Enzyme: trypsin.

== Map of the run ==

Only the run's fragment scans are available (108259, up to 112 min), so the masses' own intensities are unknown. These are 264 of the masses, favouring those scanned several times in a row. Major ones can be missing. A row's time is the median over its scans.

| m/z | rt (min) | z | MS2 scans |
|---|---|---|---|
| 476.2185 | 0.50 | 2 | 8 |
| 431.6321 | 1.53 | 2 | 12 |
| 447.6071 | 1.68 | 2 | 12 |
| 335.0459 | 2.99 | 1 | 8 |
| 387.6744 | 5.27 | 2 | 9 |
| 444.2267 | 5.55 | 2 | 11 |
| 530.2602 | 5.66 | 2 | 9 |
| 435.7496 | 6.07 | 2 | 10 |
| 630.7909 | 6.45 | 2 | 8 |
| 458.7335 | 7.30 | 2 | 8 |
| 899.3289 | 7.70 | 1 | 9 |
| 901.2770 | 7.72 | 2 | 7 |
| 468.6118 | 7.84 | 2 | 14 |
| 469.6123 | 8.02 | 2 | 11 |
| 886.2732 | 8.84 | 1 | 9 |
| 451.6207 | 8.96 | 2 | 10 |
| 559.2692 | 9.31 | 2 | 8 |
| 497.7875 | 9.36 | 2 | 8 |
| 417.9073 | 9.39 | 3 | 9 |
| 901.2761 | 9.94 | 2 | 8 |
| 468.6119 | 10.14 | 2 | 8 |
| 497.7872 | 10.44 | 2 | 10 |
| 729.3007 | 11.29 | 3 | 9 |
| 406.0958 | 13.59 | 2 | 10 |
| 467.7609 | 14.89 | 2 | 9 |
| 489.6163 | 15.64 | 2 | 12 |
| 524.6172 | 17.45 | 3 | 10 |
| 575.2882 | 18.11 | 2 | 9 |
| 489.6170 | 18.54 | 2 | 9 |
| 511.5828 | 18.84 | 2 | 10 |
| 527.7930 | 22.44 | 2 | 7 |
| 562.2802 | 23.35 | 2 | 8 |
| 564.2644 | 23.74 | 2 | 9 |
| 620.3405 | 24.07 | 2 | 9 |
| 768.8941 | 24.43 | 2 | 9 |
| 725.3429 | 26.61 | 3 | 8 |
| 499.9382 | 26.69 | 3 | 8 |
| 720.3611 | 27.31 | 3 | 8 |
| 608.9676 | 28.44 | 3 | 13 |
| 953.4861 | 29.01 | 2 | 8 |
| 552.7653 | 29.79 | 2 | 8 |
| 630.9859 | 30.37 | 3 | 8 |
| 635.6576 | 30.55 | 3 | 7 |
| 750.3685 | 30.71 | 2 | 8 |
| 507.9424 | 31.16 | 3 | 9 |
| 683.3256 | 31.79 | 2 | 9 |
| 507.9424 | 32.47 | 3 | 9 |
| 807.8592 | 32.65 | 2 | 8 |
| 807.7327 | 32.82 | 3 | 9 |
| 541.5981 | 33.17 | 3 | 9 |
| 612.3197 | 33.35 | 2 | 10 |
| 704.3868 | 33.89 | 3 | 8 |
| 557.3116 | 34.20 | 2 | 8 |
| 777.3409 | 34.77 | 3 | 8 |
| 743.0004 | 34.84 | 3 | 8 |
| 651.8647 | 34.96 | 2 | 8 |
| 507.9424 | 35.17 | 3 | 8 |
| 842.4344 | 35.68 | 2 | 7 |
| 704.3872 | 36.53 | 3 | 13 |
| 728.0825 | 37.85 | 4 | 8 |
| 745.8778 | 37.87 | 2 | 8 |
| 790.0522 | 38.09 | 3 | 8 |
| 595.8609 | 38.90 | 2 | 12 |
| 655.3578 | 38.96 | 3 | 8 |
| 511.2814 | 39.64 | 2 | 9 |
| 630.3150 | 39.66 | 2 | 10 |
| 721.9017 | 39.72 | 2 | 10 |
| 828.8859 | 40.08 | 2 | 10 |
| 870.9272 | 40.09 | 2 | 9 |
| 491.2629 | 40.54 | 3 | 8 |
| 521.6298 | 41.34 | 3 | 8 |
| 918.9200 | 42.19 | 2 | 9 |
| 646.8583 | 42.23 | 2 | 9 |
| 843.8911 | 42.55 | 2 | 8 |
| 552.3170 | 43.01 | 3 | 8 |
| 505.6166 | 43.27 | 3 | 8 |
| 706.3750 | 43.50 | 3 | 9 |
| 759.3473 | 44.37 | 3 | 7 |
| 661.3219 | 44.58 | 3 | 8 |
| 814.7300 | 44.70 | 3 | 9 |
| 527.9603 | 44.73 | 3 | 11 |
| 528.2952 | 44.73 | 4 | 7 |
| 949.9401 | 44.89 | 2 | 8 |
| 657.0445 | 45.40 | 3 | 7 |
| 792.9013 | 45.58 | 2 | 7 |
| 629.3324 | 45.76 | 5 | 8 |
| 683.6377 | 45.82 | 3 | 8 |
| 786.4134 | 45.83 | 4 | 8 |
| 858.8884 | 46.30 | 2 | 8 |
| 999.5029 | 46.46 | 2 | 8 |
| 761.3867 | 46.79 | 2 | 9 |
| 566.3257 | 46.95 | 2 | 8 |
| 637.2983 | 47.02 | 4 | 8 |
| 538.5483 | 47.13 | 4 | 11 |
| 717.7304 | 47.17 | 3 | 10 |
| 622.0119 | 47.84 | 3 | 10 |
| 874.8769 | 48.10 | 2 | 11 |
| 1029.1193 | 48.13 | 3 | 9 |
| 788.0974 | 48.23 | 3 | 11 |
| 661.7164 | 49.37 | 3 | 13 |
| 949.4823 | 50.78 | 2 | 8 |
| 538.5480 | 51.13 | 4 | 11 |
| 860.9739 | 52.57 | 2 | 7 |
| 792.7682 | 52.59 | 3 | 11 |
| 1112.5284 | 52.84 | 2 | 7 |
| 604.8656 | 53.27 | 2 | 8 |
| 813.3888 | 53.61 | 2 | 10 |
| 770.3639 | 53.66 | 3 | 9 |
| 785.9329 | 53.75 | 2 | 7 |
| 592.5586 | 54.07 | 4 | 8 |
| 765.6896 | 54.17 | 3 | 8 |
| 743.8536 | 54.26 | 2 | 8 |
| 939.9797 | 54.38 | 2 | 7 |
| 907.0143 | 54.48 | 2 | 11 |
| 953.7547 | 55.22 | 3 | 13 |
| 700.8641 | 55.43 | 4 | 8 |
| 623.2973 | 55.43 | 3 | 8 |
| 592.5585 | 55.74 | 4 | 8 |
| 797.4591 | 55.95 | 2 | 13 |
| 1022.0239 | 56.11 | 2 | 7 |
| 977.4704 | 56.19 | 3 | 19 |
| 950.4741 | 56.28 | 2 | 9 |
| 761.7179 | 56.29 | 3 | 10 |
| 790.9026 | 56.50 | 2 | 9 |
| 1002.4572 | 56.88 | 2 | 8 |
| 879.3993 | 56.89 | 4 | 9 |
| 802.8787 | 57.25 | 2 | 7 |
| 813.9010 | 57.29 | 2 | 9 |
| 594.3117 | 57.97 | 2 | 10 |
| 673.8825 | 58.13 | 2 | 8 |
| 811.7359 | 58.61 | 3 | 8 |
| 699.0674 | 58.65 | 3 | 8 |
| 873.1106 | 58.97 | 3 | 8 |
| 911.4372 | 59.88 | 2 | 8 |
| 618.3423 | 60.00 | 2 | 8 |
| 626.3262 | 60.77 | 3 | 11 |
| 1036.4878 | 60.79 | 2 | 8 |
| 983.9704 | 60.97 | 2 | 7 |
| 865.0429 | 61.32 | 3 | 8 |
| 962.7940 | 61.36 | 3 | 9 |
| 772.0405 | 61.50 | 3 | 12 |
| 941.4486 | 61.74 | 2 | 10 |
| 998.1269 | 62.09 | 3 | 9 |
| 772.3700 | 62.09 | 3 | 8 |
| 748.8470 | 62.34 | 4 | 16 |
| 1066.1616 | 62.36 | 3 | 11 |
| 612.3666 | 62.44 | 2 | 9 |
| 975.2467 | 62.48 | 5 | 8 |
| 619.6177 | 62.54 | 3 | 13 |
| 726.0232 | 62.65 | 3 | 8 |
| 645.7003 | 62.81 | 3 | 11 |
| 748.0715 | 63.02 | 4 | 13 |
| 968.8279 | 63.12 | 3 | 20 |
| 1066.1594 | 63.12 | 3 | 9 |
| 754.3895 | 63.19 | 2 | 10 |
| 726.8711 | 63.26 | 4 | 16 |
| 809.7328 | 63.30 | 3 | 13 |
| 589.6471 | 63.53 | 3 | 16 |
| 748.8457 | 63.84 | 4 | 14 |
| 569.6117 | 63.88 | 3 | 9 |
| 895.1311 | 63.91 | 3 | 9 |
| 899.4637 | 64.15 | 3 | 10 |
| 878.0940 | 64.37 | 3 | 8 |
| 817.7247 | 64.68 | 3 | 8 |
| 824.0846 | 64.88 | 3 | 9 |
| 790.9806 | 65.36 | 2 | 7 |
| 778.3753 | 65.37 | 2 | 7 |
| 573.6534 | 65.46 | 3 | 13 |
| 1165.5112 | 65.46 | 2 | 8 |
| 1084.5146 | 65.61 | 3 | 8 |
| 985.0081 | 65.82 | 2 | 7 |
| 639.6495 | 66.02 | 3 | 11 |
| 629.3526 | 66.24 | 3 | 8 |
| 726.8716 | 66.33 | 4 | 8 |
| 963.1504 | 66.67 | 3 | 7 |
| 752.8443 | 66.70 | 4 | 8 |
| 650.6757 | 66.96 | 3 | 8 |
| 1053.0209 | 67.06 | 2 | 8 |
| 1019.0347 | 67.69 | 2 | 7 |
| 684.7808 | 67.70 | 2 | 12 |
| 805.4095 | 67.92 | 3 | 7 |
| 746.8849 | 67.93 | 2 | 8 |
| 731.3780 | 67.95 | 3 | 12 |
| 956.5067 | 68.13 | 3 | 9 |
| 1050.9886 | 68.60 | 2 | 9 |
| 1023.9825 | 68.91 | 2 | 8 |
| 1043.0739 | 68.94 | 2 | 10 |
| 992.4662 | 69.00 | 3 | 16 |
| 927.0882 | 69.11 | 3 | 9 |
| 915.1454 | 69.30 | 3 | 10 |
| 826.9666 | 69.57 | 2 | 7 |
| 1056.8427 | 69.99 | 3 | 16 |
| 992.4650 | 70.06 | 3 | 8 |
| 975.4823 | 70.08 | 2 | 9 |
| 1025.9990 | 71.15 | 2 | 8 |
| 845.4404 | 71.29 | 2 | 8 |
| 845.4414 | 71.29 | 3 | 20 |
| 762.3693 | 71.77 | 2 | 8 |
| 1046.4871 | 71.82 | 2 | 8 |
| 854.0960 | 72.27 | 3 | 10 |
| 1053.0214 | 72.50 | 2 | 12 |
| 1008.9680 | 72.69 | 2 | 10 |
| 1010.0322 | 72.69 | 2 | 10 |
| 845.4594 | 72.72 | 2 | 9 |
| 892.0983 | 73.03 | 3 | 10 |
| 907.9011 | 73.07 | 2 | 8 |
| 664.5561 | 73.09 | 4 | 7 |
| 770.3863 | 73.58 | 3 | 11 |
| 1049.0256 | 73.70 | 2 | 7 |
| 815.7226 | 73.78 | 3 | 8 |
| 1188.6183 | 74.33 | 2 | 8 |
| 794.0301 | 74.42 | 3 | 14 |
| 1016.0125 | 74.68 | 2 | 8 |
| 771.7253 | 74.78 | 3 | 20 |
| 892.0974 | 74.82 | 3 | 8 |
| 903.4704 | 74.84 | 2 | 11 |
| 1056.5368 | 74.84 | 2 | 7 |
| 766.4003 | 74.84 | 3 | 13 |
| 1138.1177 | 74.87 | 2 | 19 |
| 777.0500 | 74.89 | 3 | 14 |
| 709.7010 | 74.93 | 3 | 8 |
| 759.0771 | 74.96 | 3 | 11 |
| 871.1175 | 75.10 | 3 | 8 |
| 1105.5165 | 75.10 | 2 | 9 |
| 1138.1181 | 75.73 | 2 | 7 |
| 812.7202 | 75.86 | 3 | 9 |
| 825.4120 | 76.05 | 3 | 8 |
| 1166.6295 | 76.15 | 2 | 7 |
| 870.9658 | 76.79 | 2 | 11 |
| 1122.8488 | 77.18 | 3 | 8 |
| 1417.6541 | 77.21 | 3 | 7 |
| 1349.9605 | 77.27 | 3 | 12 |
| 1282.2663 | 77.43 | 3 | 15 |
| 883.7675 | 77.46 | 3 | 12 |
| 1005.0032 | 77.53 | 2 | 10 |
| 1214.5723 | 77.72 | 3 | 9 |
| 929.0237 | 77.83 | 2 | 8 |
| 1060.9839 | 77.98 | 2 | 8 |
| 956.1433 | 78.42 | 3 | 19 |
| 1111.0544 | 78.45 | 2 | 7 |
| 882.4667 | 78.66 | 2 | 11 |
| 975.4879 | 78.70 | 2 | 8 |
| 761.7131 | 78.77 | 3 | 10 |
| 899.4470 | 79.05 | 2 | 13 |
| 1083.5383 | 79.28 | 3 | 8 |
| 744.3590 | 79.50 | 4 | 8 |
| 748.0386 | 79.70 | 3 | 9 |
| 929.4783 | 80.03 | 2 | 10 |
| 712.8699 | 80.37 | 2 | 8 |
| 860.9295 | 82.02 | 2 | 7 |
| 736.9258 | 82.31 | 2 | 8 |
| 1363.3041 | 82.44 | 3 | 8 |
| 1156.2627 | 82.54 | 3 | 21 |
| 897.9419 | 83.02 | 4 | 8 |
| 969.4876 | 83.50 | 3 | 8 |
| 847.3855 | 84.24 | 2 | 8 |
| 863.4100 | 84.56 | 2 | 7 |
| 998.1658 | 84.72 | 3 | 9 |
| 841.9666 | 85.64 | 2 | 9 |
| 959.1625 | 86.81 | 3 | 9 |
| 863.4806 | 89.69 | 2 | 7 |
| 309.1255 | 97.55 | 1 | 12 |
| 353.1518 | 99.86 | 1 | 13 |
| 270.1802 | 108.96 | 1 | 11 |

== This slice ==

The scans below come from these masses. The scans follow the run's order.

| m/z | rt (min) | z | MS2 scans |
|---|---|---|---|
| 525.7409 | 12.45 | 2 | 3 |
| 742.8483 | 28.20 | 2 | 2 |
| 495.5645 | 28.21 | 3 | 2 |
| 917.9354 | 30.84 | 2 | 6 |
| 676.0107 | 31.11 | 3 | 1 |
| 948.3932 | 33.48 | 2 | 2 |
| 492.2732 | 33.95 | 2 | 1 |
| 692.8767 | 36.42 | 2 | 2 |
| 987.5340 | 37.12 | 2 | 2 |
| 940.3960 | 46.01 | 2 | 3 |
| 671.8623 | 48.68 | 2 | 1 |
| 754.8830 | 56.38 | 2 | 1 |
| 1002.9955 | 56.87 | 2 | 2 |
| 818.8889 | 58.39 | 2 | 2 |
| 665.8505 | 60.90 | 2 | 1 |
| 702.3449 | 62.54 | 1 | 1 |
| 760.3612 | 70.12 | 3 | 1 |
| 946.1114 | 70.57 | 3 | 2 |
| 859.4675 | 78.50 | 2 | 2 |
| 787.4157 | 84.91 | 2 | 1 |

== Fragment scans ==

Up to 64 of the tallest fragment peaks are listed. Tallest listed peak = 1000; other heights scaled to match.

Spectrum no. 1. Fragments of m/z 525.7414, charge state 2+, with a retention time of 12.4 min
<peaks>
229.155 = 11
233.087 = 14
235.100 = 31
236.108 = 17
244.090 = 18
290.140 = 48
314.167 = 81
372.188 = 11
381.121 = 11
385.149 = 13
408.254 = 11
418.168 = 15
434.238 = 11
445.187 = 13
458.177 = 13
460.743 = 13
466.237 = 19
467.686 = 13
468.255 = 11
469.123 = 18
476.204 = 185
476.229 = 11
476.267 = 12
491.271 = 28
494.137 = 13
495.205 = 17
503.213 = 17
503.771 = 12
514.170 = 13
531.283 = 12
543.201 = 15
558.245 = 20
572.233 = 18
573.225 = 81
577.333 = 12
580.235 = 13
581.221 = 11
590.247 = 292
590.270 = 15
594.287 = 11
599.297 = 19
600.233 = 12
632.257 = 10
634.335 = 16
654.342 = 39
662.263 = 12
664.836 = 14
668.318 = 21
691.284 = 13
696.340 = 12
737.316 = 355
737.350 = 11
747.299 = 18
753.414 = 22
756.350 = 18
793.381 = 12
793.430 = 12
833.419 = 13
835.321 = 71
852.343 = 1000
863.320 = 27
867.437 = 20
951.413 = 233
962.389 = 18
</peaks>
Fragment ions:
y2 290.140
y4 476.204
y5 590.247
y6 737.316
y7 852.343
y8 951.413
b3 314.167
y5-H2O 572.233
y5-NH3 573.225
y7-NH3 835.321
y7-NH3^2+ 418.168
y8-NH3^2+ 467.686
b5-NH3 558.245
Putative peptide: VVDFNGEDR (high)

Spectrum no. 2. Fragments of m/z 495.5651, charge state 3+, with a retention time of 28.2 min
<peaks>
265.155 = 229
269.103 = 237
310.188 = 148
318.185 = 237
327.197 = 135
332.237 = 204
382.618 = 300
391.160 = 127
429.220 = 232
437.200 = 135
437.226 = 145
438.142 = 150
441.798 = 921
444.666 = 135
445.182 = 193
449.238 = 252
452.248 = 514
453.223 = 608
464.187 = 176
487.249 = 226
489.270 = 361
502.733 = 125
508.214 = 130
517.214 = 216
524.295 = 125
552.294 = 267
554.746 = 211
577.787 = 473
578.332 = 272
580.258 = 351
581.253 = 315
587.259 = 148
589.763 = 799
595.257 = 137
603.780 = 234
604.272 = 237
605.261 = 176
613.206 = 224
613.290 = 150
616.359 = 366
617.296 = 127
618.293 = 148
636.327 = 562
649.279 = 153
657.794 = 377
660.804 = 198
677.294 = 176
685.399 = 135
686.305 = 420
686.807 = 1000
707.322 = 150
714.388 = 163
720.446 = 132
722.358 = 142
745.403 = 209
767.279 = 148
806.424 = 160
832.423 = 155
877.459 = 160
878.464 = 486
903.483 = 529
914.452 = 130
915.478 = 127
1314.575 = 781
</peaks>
Fragment ions:
y2 265.155
y4 449.238
y6 714.388
y7 877.459
y9^2+ 577.787
y10 1314.575
y10^2+ 657.794
y11^2+ 686.305
b4 445.182
y10-NH3^2+ 649.279
y11-H2O^2+ 677.294
Putative peptide: LGC[Carbamidomethyl]NYYHKPSVF (high)

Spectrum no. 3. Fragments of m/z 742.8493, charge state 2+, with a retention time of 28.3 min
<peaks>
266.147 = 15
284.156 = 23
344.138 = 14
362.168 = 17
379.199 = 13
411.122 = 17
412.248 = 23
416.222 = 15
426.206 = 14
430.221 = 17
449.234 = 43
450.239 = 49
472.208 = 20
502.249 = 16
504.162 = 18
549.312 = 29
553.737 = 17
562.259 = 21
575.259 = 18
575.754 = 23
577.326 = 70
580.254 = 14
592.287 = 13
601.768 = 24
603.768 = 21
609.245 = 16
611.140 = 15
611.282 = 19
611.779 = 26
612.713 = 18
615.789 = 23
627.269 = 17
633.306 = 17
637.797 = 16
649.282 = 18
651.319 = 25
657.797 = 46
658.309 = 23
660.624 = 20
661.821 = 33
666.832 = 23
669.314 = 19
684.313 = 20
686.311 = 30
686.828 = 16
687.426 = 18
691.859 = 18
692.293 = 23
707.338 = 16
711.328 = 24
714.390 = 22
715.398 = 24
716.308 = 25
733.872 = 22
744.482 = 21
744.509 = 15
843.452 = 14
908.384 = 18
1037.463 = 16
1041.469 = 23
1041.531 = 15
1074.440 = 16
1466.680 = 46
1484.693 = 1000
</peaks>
Same neutral mass as scan 2, at another charge and at about the same time. Recurring here: scan 2's y4, y6, y10^2+ and y11^2+.
Fragment ions:
y4 449.234
y5 577.326
y6 714.390
y10^2+ 657.797
y11^2+ 686.311
b7 908.384
y7-H2O^2+ 430.221
y10-NH3^2+ 649.282
b10-H2O^2+ 601.768
b11-H2O^2+ 651.319
p 1484.693
Putative peptide: LGC[Carbamidomethyl]NYYHKPSVF (medium)

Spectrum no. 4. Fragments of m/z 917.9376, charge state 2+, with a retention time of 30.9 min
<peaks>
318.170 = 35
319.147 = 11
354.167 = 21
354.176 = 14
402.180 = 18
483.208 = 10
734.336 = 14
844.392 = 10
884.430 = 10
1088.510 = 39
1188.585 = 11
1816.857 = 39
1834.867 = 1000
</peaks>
Fragment ions: none made
Putative peptide: none found

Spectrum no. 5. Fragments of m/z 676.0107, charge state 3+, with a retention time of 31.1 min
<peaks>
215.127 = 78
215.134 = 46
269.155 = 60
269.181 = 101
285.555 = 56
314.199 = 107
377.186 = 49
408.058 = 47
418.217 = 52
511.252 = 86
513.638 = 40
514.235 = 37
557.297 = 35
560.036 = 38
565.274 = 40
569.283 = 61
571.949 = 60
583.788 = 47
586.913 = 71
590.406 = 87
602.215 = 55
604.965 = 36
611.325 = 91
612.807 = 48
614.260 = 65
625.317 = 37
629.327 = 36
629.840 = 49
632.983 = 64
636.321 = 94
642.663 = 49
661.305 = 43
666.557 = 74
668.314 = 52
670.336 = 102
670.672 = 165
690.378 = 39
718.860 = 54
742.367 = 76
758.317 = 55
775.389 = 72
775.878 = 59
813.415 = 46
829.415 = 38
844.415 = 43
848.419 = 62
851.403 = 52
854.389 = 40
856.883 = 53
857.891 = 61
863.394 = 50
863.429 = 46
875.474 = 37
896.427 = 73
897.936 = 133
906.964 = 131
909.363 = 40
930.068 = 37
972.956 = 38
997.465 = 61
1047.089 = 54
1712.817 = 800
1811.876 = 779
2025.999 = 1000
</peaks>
Fragment ions:
y2 269.155
y6 742.367
y13^2+ 775.389
y14 1712.817
y15 1811.876
b2 215.134
b6 690.378
y15-NH3^2+ 897.936
b14-NH3^2+ 813.415
p-NH3^3+ 670.336
p-NH3^3+ M+1 670.672
Putative peptide: TIVYNVNHETLTKEDHI (low)

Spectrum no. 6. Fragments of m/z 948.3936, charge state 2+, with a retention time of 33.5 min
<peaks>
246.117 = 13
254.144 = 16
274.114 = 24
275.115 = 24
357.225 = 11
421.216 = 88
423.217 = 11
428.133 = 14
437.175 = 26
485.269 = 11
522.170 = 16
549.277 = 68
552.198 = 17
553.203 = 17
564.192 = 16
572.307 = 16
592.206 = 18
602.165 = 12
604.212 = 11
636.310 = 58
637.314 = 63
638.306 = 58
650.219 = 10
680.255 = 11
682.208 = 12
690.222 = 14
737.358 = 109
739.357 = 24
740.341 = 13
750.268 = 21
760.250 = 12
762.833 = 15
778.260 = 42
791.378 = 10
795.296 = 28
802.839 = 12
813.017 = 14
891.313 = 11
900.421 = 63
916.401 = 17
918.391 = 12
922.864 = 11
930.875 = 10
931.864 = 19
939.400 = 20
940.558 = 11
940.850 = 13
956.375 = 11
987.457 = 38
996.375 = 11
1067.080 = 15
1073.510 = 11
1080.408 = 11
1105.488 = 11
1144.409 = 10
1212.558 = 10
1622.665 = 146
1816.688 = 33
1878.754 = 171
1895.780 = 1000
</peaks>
Fragment ions:
y3 421.216
y4 549.277
y5 636.310
y6 737.358
y7 900.421
y8 987.457
y13 1622.665
b2 274.114
b3 437.175
b4 552.198
b6 795.296
b8 996.375
y3-CH4SO 357.225
y13-H2O^2+ 802.839
b6-NH3 778.260
b7-H2O 891.313
a2 246.117
p-H2O^2+ 939.400
p 1895.780
Putative peptide: SWYDNENSYTSQM[Oxidation]VR (high)

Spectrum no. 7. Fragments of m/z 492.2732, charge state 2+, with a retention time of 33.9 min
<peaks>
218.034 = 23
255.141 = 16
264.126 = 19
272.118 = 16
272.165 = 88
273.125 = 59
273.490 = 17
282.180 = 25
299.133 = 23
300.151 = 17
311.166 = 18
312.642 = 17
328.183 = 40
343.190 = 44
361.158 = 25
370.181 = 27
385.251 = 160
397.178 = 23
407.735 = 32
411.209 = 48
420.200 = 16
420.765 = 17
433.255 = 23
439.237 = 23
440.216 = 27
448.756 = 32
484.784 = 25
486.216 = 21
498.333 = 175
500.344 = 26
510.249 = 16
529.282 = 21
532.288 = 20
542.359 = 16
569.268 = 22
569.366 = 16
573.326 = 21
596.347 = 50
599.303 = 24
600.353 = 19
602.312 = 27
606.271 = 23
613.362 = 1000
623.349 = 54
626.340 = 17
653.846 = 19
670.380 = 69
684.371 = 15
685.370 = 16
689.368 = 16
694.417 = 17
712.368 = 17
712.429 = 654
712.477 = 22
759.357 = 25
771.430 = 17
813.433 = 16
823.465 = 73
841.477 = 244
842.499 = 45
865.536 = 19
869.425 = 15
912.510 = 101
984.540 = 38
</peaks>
Fragment ions:
y2 272.165
y3 385.251
y4 498.333
y5 613.362
y6 712.429
y7 841.477
y8 912.510
b3 272.118
b5 486.216
b6 599.303
b7 712.368
y2-NH3 255.141
y5-NH3 596.347
y6-H2O 694.417
y7-H2O 823.465
int AEV 300.151
int VDL 328.183
Putative peptide: AAEVDLIPR (low); AAEVDIIPR (low)
Leucine and isoleucine cannot be told apart here.

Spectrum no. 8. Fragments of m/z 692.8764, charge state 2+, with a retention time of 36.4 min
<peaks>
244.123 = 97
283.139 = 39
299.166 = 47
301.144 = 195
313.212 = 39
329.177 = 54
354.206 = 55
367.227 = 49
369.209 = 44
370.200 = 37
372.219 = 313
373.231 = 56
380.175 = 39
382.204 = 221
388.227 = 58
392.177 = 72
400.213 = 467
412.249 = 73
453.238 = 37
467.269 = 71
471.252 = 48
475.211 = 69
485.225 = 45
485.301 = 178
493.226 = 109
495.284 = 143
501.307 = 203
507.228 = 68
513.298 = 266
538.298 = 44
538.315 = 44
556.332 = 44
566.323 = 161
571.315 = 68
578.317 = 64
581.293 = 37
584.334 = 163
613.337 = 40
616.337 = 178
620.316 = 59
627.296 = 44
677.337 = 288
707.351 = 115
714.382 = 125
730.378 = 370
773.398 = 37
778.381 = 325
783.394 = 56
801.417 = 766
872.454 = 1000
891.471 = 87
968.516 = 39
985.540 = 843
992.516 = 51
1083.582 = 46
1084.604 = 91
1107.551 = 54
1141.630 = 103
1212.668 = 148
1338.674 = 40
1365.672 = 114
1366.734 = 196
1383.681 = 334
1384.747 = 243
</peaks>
Fragment ions:
y3 388.227
y4 501.307
y5 616.337
y6 730.378
y7 801.417
y8 872.454
y9 985.540
y10 1084.604
y11 1141.630
y11^2+ 571.315
y12 1212.668
b3 244.123
b4 301.144
b5 400.213
b6 513.298
b7 584.334
y7-H2O 783.394
y9-NH3 968.516
b4-H2O 283.139
b5-H2O 382.204
b6-H2O 495.284
b7-H2O 566.323
a5 372.219
a6 485.301
p 1384.747
Putative peptide: TAAGVLAANDINVR (high)
Another precursor seems to contribute: LYDTLTGIQM[Oxidation]GR (2+), giving b3 392.177, b4 493.226, y4 507.228, y5 620.316, y6 677.337, b6 707.351, y7 778.381, y8 891.471, y9 992.516

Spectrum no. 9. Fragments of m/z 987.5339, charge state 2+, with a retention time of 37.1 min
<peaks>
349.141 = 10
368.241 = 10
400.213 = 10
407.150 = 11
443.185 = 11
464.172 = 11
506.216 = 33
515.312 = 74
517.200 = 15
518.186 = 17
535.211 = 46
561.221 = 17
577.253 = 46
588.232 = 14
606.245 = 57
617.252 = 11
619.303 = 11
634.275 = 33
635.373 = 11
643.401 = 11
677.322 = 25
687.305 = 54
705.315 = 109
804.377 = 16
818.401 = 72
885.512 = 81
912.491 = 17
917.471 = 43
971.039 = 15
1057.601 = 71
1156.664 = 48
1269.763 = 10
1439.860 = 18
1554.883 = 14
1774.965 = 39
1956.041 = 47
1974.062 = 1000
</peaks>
Fragment ions:
y5 515.312
y6 643.401
y9 885.512
y11 1057.601
y12 1156.664
y13 1269.763
y13^2+ 635.373
y15 1439.860
y16 1554.883
y18 1774.965
b5 535.211
b6 606.245
b7 705.315
b8 818.401
b9 917.471
b5-H2O 517.200
b5-NH3 518.186
b6-H2O 588.232
b7-H2O 687.305
a7 677.322
p 1974.062
Putative peptide: AQGYDAVIVATGANKPGTLK (high)

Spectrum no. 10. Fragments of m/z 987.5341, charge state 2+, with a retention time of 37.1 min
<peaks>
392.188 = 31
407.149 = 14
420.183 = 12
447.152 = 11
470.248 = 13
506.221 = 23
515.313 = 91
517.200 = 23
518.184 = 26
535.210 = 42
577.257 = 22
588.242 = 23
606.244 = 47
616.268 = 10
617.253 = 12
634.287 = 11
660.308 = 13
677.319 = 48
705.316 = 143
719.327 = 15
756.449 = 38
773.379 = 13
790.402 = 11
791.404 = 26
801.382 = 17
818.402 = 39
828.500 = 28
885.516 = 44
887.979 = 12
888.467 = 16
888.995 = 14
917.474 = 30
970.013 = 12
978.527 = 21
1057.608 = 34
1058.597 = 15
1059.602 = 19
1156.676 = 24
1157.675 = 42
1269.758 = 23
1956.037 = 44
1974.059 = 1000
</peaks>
The same precursor as scan 9 and at about the same time. Shared peaks include that scan's b7, b8, b9, y5, y9, y11, y12 and y13.
Fragment ions:
y5 515.313
y8 828.500
y9 885.516
y11 1057.608
y12 1156.676
y13 1269.758
y18^2+ 887.979
b4 420.183
b5 535.210
b6 606.244
b7 705.316
b8 818.402
b9 917.474
b5-H2O 517.200
b5-NH3 518.184
b6-H2O 588.242
b8-NH3 801.382
a7 677.319
a8 790.402
p-H2O^2+ 978.527
p 1974.059
Putative peptide: AQGYDAVIVATGANKPGTLK (high)

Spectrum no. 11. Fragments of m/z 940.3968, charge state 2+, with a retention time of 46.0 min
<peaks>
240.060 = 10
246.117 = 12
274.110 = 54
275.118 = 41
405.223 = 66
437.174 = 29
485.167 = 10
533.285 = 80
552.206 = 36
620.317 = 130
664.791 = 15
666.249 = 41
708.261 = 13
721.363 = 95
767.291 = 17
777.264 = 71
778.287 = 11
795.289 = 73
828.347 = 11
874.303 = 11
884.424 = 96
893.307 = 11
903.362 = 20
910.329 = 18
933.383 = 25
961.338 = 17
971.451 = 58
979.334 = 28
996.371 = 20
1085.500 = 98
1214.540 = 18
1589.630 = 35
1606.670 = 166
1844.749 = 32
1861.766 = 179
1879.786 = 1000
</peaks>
Compared with scan 6, the neutral mass is about 15.99 Da lighter. The peaks in common include that scan's b3, b4, b6 and b8. Moved by the same mass: scan 6's y3 to 405.223, y4 to 533.285, y5 to 620.317, y6 to 721.363, y7 to 884.424.
Fragment ions:
y3 405.223
y4 533.285
y5 620.317
y6 721.363
y7 884.424
y8 971.451
y9 1085.500
y10 1214.540
y11^2+ 664.791
y13 1606.670
b3 437.174
b4 552.206
b5 666.249
b6 795.289
b8 996.371
y13-NH3 1589.630
b8-NH3 979.334
a6 767.291
p 1879.786
Putative peptide: SWYDNENSYTSQMVR (high)

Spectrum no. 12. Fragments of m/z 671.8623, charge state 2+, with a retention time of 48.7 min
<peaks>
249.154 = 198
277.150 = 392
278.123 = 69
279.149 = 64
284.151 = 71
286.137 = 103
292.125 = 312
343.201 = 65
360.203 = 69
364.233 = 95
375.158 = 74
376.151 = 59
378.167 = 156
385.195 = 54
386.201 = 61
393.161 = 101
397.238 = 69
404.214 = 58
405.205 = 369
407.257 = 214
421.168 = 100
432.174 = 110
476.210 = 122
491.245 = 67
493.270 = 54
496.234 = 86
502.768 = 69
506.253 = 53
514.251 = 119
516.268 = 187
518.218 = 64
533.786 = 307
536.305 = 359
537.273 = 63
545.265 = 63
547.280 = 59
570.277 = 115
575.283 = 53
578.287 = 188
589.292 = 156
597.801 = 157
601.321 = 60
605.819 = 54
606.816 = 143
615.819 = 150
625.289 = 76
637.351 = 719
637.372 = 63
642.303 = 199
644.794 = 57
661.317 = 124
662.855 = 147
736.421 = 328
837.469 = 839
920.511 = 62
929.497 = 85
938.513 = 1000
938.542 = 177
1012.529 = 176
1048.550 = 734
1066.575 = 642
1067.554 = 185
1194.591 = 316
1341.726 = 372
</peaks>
Fragment ions:
y3 407.257
y4 536.305
y5 637.351
y6 736.421
y7 837.469
y8 938.513
y9 1066.575
y9^2+ 533.786
b2 277.150
b3 405.205
b4 506.253
y6-NH3^2+ 360.203
y8-H2O 920.511
y9-H2O 1048.550
y10-NH3^2+ 606.816
b5-H2O 589.292
a2 249.154
p-H2O^2+ 662.855
int YQ 292.125
int TEFI 491.245
Putative peptide: IYQTTVTEFIK (high)

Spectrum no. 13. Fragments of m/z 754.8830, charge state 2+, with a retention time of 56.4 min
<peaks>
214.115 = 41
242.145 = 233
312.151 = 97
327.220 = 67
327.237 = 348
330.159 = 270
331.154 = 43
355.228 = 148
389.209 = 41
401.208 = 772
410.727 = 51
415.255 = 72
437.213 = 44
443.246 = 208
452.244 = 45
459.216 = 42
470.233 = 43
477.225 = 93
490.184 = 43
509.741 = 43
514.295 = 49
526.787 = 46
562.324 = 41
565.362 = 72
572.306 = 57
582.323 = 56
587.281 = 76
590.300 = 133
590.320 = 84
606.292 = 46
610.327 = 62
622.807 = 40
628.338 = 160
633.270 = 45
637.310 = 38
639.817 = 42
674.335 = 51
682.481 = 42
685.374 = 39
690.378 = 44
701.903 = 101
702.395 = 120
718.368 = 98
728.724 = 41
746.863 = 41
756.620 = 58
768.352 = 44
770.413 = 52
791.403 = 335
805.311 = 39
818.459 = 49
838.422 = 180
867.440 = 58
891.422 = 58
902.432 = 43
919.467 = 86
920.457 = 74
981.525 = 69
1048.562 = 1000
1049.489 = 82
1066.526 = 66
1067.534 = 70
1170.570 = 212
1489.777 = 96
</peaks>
Fragment ions:
y3 401.208
y4 514.295
y5 628.338
y6 791.403
y7 919.467
y8 1066.526
y9^2+ 590.300
b3 330.159
b4 443.246
b5 590.320
b6 718.368
y5-H2O 610.327
y7-NH3 902.432
y8-NH3 1049.489
b3-H2O 312.151
b5-H2O 572.306
a4 415.255
a5 562.324
a6 690.378
y8 M+1 1067.534
Putative peptide: LSELFQYNIPER (high)

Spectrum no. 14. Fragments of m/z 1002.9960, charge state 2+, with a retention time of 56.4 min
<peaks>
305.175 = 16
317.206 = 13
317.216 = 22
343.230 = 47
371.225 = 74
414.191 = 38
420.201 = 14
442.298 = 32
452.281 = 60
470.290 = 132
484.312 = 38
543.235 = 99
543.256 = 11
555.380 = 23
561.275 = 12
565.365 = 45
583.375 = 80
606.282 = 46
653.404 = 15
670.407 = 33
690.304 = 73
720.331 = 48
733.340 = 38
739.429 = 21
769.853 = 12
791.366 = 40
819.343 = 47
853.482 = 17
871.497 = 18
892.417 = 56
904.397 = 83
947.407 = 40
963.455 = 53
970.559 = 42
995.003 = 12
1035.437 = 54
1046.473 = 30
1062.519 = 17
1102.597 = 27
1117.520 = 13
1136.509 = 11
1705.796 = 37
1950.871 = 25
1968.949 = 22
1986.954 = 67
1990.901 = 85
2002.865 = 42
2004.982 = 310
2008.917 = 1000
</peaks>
Fragment ions:
y3 317.216
y5 561.275
y7 733.340
y9 904.397
y10 1035.437
y17 1705.796
b4 371.225
b5 470.290
b6 583.375
b7 670.407
b9 871.497
b10 970.559
b5-H2O 452.281
b6-H2O 565.365
b8-H2O 739.429
b9-H2O 853.482
a4 343.230
a5 442.298
a6 555.380
p 2004.982
Putative peptide: VTVAVISSNVMGNGDDELGK (high)

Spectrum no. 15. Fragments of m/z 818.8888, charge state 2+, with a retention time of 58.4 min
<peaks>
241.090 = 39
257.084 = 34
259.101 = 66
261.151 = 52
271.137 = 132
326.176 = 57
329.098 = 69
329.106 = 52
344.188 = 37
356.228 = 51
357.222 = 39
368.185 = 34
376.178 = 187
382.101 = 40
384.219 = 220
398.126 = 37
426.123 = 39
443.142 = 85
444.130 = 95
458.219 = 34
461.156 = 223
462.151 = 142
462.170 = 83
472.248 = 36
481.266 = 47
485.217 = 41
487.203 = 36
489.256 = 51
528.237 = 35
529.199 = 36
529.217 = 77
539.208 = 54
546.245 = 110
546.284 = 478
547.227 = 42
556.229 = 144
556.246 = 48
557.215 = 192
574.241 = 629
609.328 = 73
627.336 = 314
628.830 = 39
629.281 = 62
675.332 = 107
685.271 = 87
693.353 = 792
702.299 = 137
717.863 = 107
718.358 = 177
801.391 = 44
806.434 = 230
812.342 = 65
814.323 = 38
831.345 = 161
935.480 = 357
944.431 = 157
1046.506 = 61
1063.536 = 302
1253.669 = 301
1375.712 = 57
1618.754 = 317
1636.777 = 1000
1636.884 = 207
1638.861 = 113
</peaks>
Fragment ions:
y2 261.151
y3 376.178
y4 489.256
y5 546.284
y6 693.353
y7 806.434
y8 935.480
y9 1063.536
y13^2+ 717.863
b5 461.156
b6 574.241
b7 702.299
b8 831.345
b9 944.431
y4-NH3 472.248
y6-H2O 675.332
y9-NH3 1046.506
b4-H2O 329.106
b5-H2O 443.142
b5-NH3 444.130
b6-H2O 556.229
b6-NH3 557.215
b7-NH3 685.271
b8-NH3 814.323
a6 546.245
p 1636.777
int SGN-H2O 241.090
int SGN 259.101
y13^2+ M+1 718.358
Putative peptide: SDSGNIQEIFGLDNK (high)

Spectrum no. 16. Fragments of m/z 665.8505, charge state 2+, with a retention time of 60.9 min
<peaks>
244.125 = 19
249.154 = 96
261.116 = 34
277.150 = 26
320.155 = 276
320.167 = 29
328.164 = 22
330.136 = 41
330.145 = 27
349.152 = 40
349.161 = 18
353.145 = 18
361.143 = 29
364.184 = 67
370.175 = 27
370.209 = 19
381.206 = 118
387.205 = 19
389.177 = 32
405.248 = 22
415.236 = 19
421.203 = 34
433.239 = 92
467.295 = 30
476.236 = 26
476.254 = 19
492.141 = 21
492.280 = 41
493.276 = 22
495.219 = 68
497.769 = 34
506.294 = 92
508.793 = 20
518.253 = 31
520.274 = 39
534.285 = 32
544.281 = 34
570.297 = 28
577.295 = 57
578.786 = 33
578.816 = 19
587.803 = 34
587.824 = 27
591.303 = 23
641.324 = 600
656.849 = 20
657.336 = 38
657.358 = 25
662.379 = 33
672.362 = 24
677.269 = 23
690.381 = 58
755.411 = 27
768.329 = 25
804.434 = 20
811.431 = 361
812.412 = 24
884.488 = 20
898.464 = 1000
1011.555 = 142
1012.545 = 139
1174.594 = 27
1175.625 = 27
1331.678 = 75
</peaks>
Fragment ions:
y3 381.206
y4 544.281
y5 641.324
y7 811.431
y8 898.464
y9 1011.555
y10 1174.594
y10^2+ 587.803
b3 320.155
b4 433.239
b5 520.274
b6 577.295
b7 690.381
y2-NH3 277.150
y3-NH3 364.184
y9-NH3^2+ 497.769
y10-H2O^2+ 578.816
b4-H2O 415.236
b7-H2O 672.362
a4 405.248
a5 492.280
a7 662.379
p-H2O^2+ 656.849
p-NH3^2+ 657.336
int YISG 421.203
int PYSF 495.219
Putative peptide: GVYISGLPYSFK (high)

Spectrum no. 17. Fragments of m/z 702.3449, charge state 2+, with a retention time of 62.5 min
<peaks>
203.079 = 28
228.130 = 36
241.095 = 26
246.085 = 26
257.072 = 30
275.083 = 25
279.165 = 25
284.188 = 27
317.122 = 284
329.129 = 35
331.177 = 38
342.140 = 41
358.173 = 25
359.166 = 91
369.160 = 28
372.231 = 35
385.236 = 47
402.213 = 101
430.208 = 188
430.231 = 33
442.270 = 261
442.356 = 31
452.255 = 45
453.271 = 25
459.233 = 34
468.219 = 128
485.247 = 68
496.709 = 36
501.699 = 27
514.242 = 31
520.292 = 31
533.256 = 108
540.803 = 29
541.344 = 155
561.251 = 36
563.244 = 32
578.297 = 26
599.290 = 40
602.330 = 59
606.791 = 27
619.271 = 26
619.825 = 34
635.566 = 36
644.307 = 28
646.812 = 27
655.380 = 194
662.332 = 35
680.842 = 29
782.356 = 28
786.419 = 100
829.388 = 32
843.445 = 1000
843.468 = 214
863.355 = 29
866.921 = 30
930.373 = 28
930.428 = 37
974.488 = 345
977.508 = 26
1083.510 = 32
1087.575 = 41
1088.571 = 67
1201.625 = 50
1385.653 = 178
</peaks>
Fragment ions:
y4 442.270
y5 541.344
y6 655.380
y7 786.419
y8 843.445
y9 974.488
y10 1087.575
y11 1201.625
b3 317.122
b4 430.208
b5 561.251
b8 863.355
a4 402.213
a5 533.256
Putative peptide: AMNLMGMNVGPLR (high)

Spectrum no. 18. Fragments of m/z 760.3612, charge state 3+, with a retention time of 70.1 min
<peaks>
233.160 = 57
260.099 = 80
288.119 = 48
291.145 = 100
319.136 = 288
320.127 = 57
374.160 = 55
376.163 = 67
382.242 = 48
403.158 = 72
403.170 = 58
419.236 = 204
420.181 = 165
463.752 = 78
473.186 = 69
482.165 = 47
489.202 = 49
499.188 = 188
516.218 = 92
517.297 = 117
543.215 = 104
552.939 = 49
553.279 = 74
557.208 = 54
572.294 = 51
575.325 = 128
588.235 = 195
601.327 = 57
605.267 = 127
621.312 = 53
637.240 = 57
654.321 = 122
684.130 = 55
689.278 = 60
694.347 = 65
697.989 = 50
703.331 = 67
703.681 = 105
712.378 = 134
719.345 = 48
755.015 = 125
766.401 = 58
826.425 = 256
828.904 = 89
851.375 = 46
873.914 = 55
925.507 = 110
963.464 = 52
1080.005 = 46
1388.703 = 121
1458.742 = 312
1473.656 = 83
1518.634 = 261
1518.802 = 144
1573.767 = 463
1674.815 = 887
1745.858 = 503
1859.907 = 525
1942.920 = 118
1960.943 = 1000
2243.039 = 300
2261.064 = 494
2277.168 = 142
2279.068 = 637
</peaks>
Fragment ions:
y3 419.236
y5 575.325
y6 712.378
y7 826.425
y8 925.507
y10^2+ 601.327
y12^2+ 694.347
y13 1458.742
y14 1573.767
y15 1674.815
y16 1745.858
y17 1859.907
y18 1960.943
y18^3+ 654.321
b3 319.136
b4 420.181
b6 605.267
y15-H2O^2+ 828.904
y18-H2O 1942.920
b4-NH3 403.158
b5-H2O 516.218
b6-NH3 588.235
b7-NH3 689.278
a3 291.145
p 2279.068
int ATD 288.119
Putative peptide: NGFTNATDAADYLVNHGVPFR (high)

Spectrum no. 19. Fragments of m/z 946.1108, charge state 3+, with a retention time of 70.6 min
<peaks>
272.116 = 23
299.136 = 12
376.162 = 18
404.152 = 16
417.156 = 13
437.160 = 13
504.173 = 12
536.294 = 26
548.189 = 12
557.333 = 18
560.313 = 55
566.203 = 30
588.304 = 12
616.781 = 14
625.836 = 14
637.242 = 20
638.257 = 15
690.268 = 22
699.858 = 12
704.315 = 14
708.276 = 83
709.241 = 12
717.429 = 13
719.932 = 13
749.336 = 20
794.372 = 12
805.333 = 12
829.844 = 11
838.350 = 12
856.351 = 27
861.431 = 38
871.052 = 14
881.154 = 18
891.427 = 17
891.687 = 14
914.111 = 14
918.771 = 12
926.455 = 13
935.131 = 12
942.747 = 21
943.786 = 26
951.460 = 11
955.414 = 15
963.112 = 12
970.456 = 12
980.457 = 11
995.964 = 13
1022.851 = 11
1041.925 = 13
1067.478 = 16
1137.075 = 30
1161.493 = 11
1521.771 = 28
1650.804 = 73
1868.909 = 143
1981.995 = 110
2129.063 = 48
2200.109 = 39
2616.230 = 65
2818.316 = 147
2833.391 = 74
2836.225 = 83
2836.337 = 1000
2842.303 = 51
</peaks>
Fragment ions:
y5 557.333
y10^2+ 560.313
y14 1521.771
y15 1650.804
y16^2+ 861.431
y17 1868.909
y18 1981.995
y19 2129.063
y20 2200.109
y24 2616.230
b4 437.160
b5 566.203
b6 637.242
b7 708.276
y17-NH3^2+ 926.455
b5-H2O 548.189
b7-H2O 690.268
p 2836.337
Putative peptide: GYTDEAAFIFAETDGEPHNTITPIAR (fairly high)

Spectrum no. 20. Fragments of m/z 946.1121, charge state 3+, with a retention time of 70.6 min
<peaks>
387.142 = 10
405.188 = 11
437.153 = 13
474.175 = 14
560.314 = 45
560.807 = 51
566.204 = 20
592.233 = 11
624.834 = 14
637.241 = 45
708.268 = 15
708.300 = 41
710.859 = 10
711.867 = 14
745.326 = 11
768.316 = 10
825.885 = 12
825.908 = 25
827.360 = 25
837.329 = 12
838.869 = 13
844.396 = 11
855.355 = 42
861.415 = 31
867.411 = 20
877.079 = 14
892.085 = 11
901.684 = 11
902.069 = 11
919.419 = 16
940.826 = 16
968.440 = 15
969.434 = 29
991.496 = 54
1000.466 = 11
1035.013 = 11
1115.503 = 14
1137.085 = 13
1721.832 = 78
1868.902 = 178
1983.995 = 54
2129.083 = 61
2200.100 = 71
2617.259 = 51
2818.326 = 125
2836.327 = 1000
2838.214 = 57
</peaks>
Same precursor as scan 19 and at about the same time. Recurring here: scan 19's b5, b6, b7, y10^2+, y16^2+, y17, y19 and y20.
Fragment ions:
y10^2+ 560.314
y11^2+ 624.834
y13^2+ 710.859
y15^2+ 825.908
y16 1721.832
y16^2+ 861.415
y17 1868.902
y18^2+ 991.496
y19 2129.083
y20 2200.100
b5 566.204
b6 637.241
b7 708.268
b8 855.355
b9 968.440
b10 1115.503
b8-H2O 837.329
p 2836.327
Putative peptide: GYTDEAAFIFAETDGEPHNTITPIAR (fairly high)

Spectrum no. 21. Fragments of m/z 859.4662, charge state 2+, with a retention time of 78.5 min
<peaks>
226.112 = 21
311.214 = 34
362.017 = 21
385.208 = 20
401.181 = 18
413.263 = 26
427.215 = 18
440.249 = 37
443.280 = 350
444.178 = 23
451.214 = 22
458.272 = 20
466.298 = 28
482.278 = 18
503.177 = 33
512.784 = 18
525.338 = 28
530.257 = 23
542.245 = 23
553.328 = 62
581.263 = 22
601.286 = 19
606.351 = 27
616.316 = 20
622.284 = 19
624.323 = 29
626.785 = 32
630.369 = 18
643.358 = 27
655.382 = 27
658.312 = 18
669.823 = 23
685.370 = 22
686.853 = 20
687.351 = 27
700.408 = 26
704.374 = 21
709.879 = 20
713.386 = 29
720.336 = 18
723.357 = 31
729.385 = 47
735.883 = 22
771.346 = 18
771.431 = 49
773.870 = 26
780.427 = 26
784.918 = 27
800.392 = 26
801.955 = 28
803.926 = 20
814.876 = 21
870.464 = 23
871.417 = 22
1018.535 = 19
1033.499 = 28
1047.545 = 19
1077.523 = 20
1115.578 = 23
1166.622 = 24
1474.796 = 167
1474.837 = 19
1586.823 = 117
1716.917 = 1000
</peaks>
Fragment ions:
y4 443.280
y5 606.351
y9 1018.535
y13 1474.796
y14^2+ 801.955
b4 440.249
b5 553.328
b6 700.408
b7 771.431
b12^2+ 686.853
b14 1586.823
b14-H2O^2+ 784.918
a5 525.338
b12^2+ M+1 687.351
Putative peptide: DKPVIFAFHGYPTLI (high)

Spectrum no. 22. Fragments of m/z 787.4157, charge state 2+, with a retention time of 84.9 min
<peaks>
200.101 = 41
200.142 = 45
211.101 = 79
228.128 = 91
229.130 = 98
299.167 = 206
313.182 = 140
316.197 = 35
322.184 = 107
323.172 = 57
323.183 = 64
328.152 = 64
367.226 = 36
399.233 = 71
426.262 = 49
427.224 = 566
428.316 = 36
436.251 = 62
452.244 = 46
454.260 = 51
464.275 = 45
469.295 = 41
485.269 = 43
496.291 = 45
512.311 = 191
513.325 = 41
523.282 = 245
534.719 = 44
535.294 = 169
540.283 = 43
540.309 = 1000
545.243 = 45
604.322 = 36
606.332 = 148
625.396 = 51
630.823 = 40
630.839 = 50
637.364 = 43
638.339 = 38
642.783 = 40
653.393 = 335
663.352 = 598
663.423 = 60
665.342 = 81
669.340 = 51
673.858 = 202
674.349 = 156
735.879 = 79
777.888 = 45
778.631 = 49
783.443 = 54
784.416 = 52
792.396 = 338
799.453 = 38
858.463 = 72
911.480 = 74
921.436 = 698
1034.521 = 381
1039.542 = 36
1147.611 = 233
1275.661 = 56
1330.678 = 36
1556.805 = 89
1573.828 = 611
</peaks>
Fragment ions:
y2 322.184
y4 535.294
y5 606.332
y6 663.352
y7 792.396
y8 921.436
y9 1034.521
y10 1147.611
y11 1275.661
y11^2+ 638.339
y12^2+ 673.858
b2 228.128
b3 299.167
b4 427.224
b5 540.309
b6 653.393
b8 911.480
b10 1039.542
y12-NH3^2+ 665.342
b5-NH3 523.282
a2 200.142
a4 399.233
a6 625.396
p 1573.828
int AQ 200.101
int IAQ 313.182
Putative peptide: NIAQLIEEGANVFR (high)

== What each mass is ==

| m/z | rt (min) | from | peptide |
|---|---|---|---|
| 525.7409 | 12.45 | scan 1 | VVDFNGEDR |
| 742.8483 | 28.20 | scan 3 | LGC[Carbamidomethyl]NYYHKPSVF (uncertain) |
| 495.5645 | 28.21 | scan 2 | LGC[Carbamidomethyl]NYYHKPSVF |
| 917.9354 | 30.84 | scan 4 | no label |
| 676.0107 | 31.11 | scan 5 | TIVYNVNHETLTKEDHI (uncertain) |
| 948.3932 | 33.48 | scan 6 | SWYDNENSYTSQM[Oxidation]VR |
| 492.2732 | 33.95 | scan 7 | AAEVDLIPR (I or L uncertain) |
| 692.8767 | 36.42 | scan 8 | TAAGVLAANDINVR |
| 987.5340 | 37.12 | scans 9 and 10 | AQGYDAVIVATGANKPGTLK |
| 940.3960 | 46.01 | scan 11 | SWYDNENSYTSQMVR |
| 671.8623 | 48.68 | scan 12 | IYQTTVTEFIK |
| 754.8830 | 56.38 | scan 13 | LSELFQYNIPER |
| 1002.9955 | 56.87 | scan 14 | VTVAVISSNVMGNGDDELGK |
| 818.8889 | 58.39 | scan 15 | SDSGNIQEIFGLDNK |
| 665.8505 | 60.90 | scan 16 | GVYISGLPYSFK |
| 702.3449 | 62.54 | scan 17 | AMNLMGMNVGPLR |
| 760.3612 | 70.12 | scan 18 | NGFTNATDAADYLVNHGVPFR |
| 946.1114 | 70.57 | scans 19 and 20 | GYTDEAAFIFAETDGEPHNTITPIAR |
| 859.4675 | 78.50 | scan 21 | DKPVIFAFHGYPTLI |
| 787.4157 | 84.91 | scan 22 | NIAQLIEEGANVFR |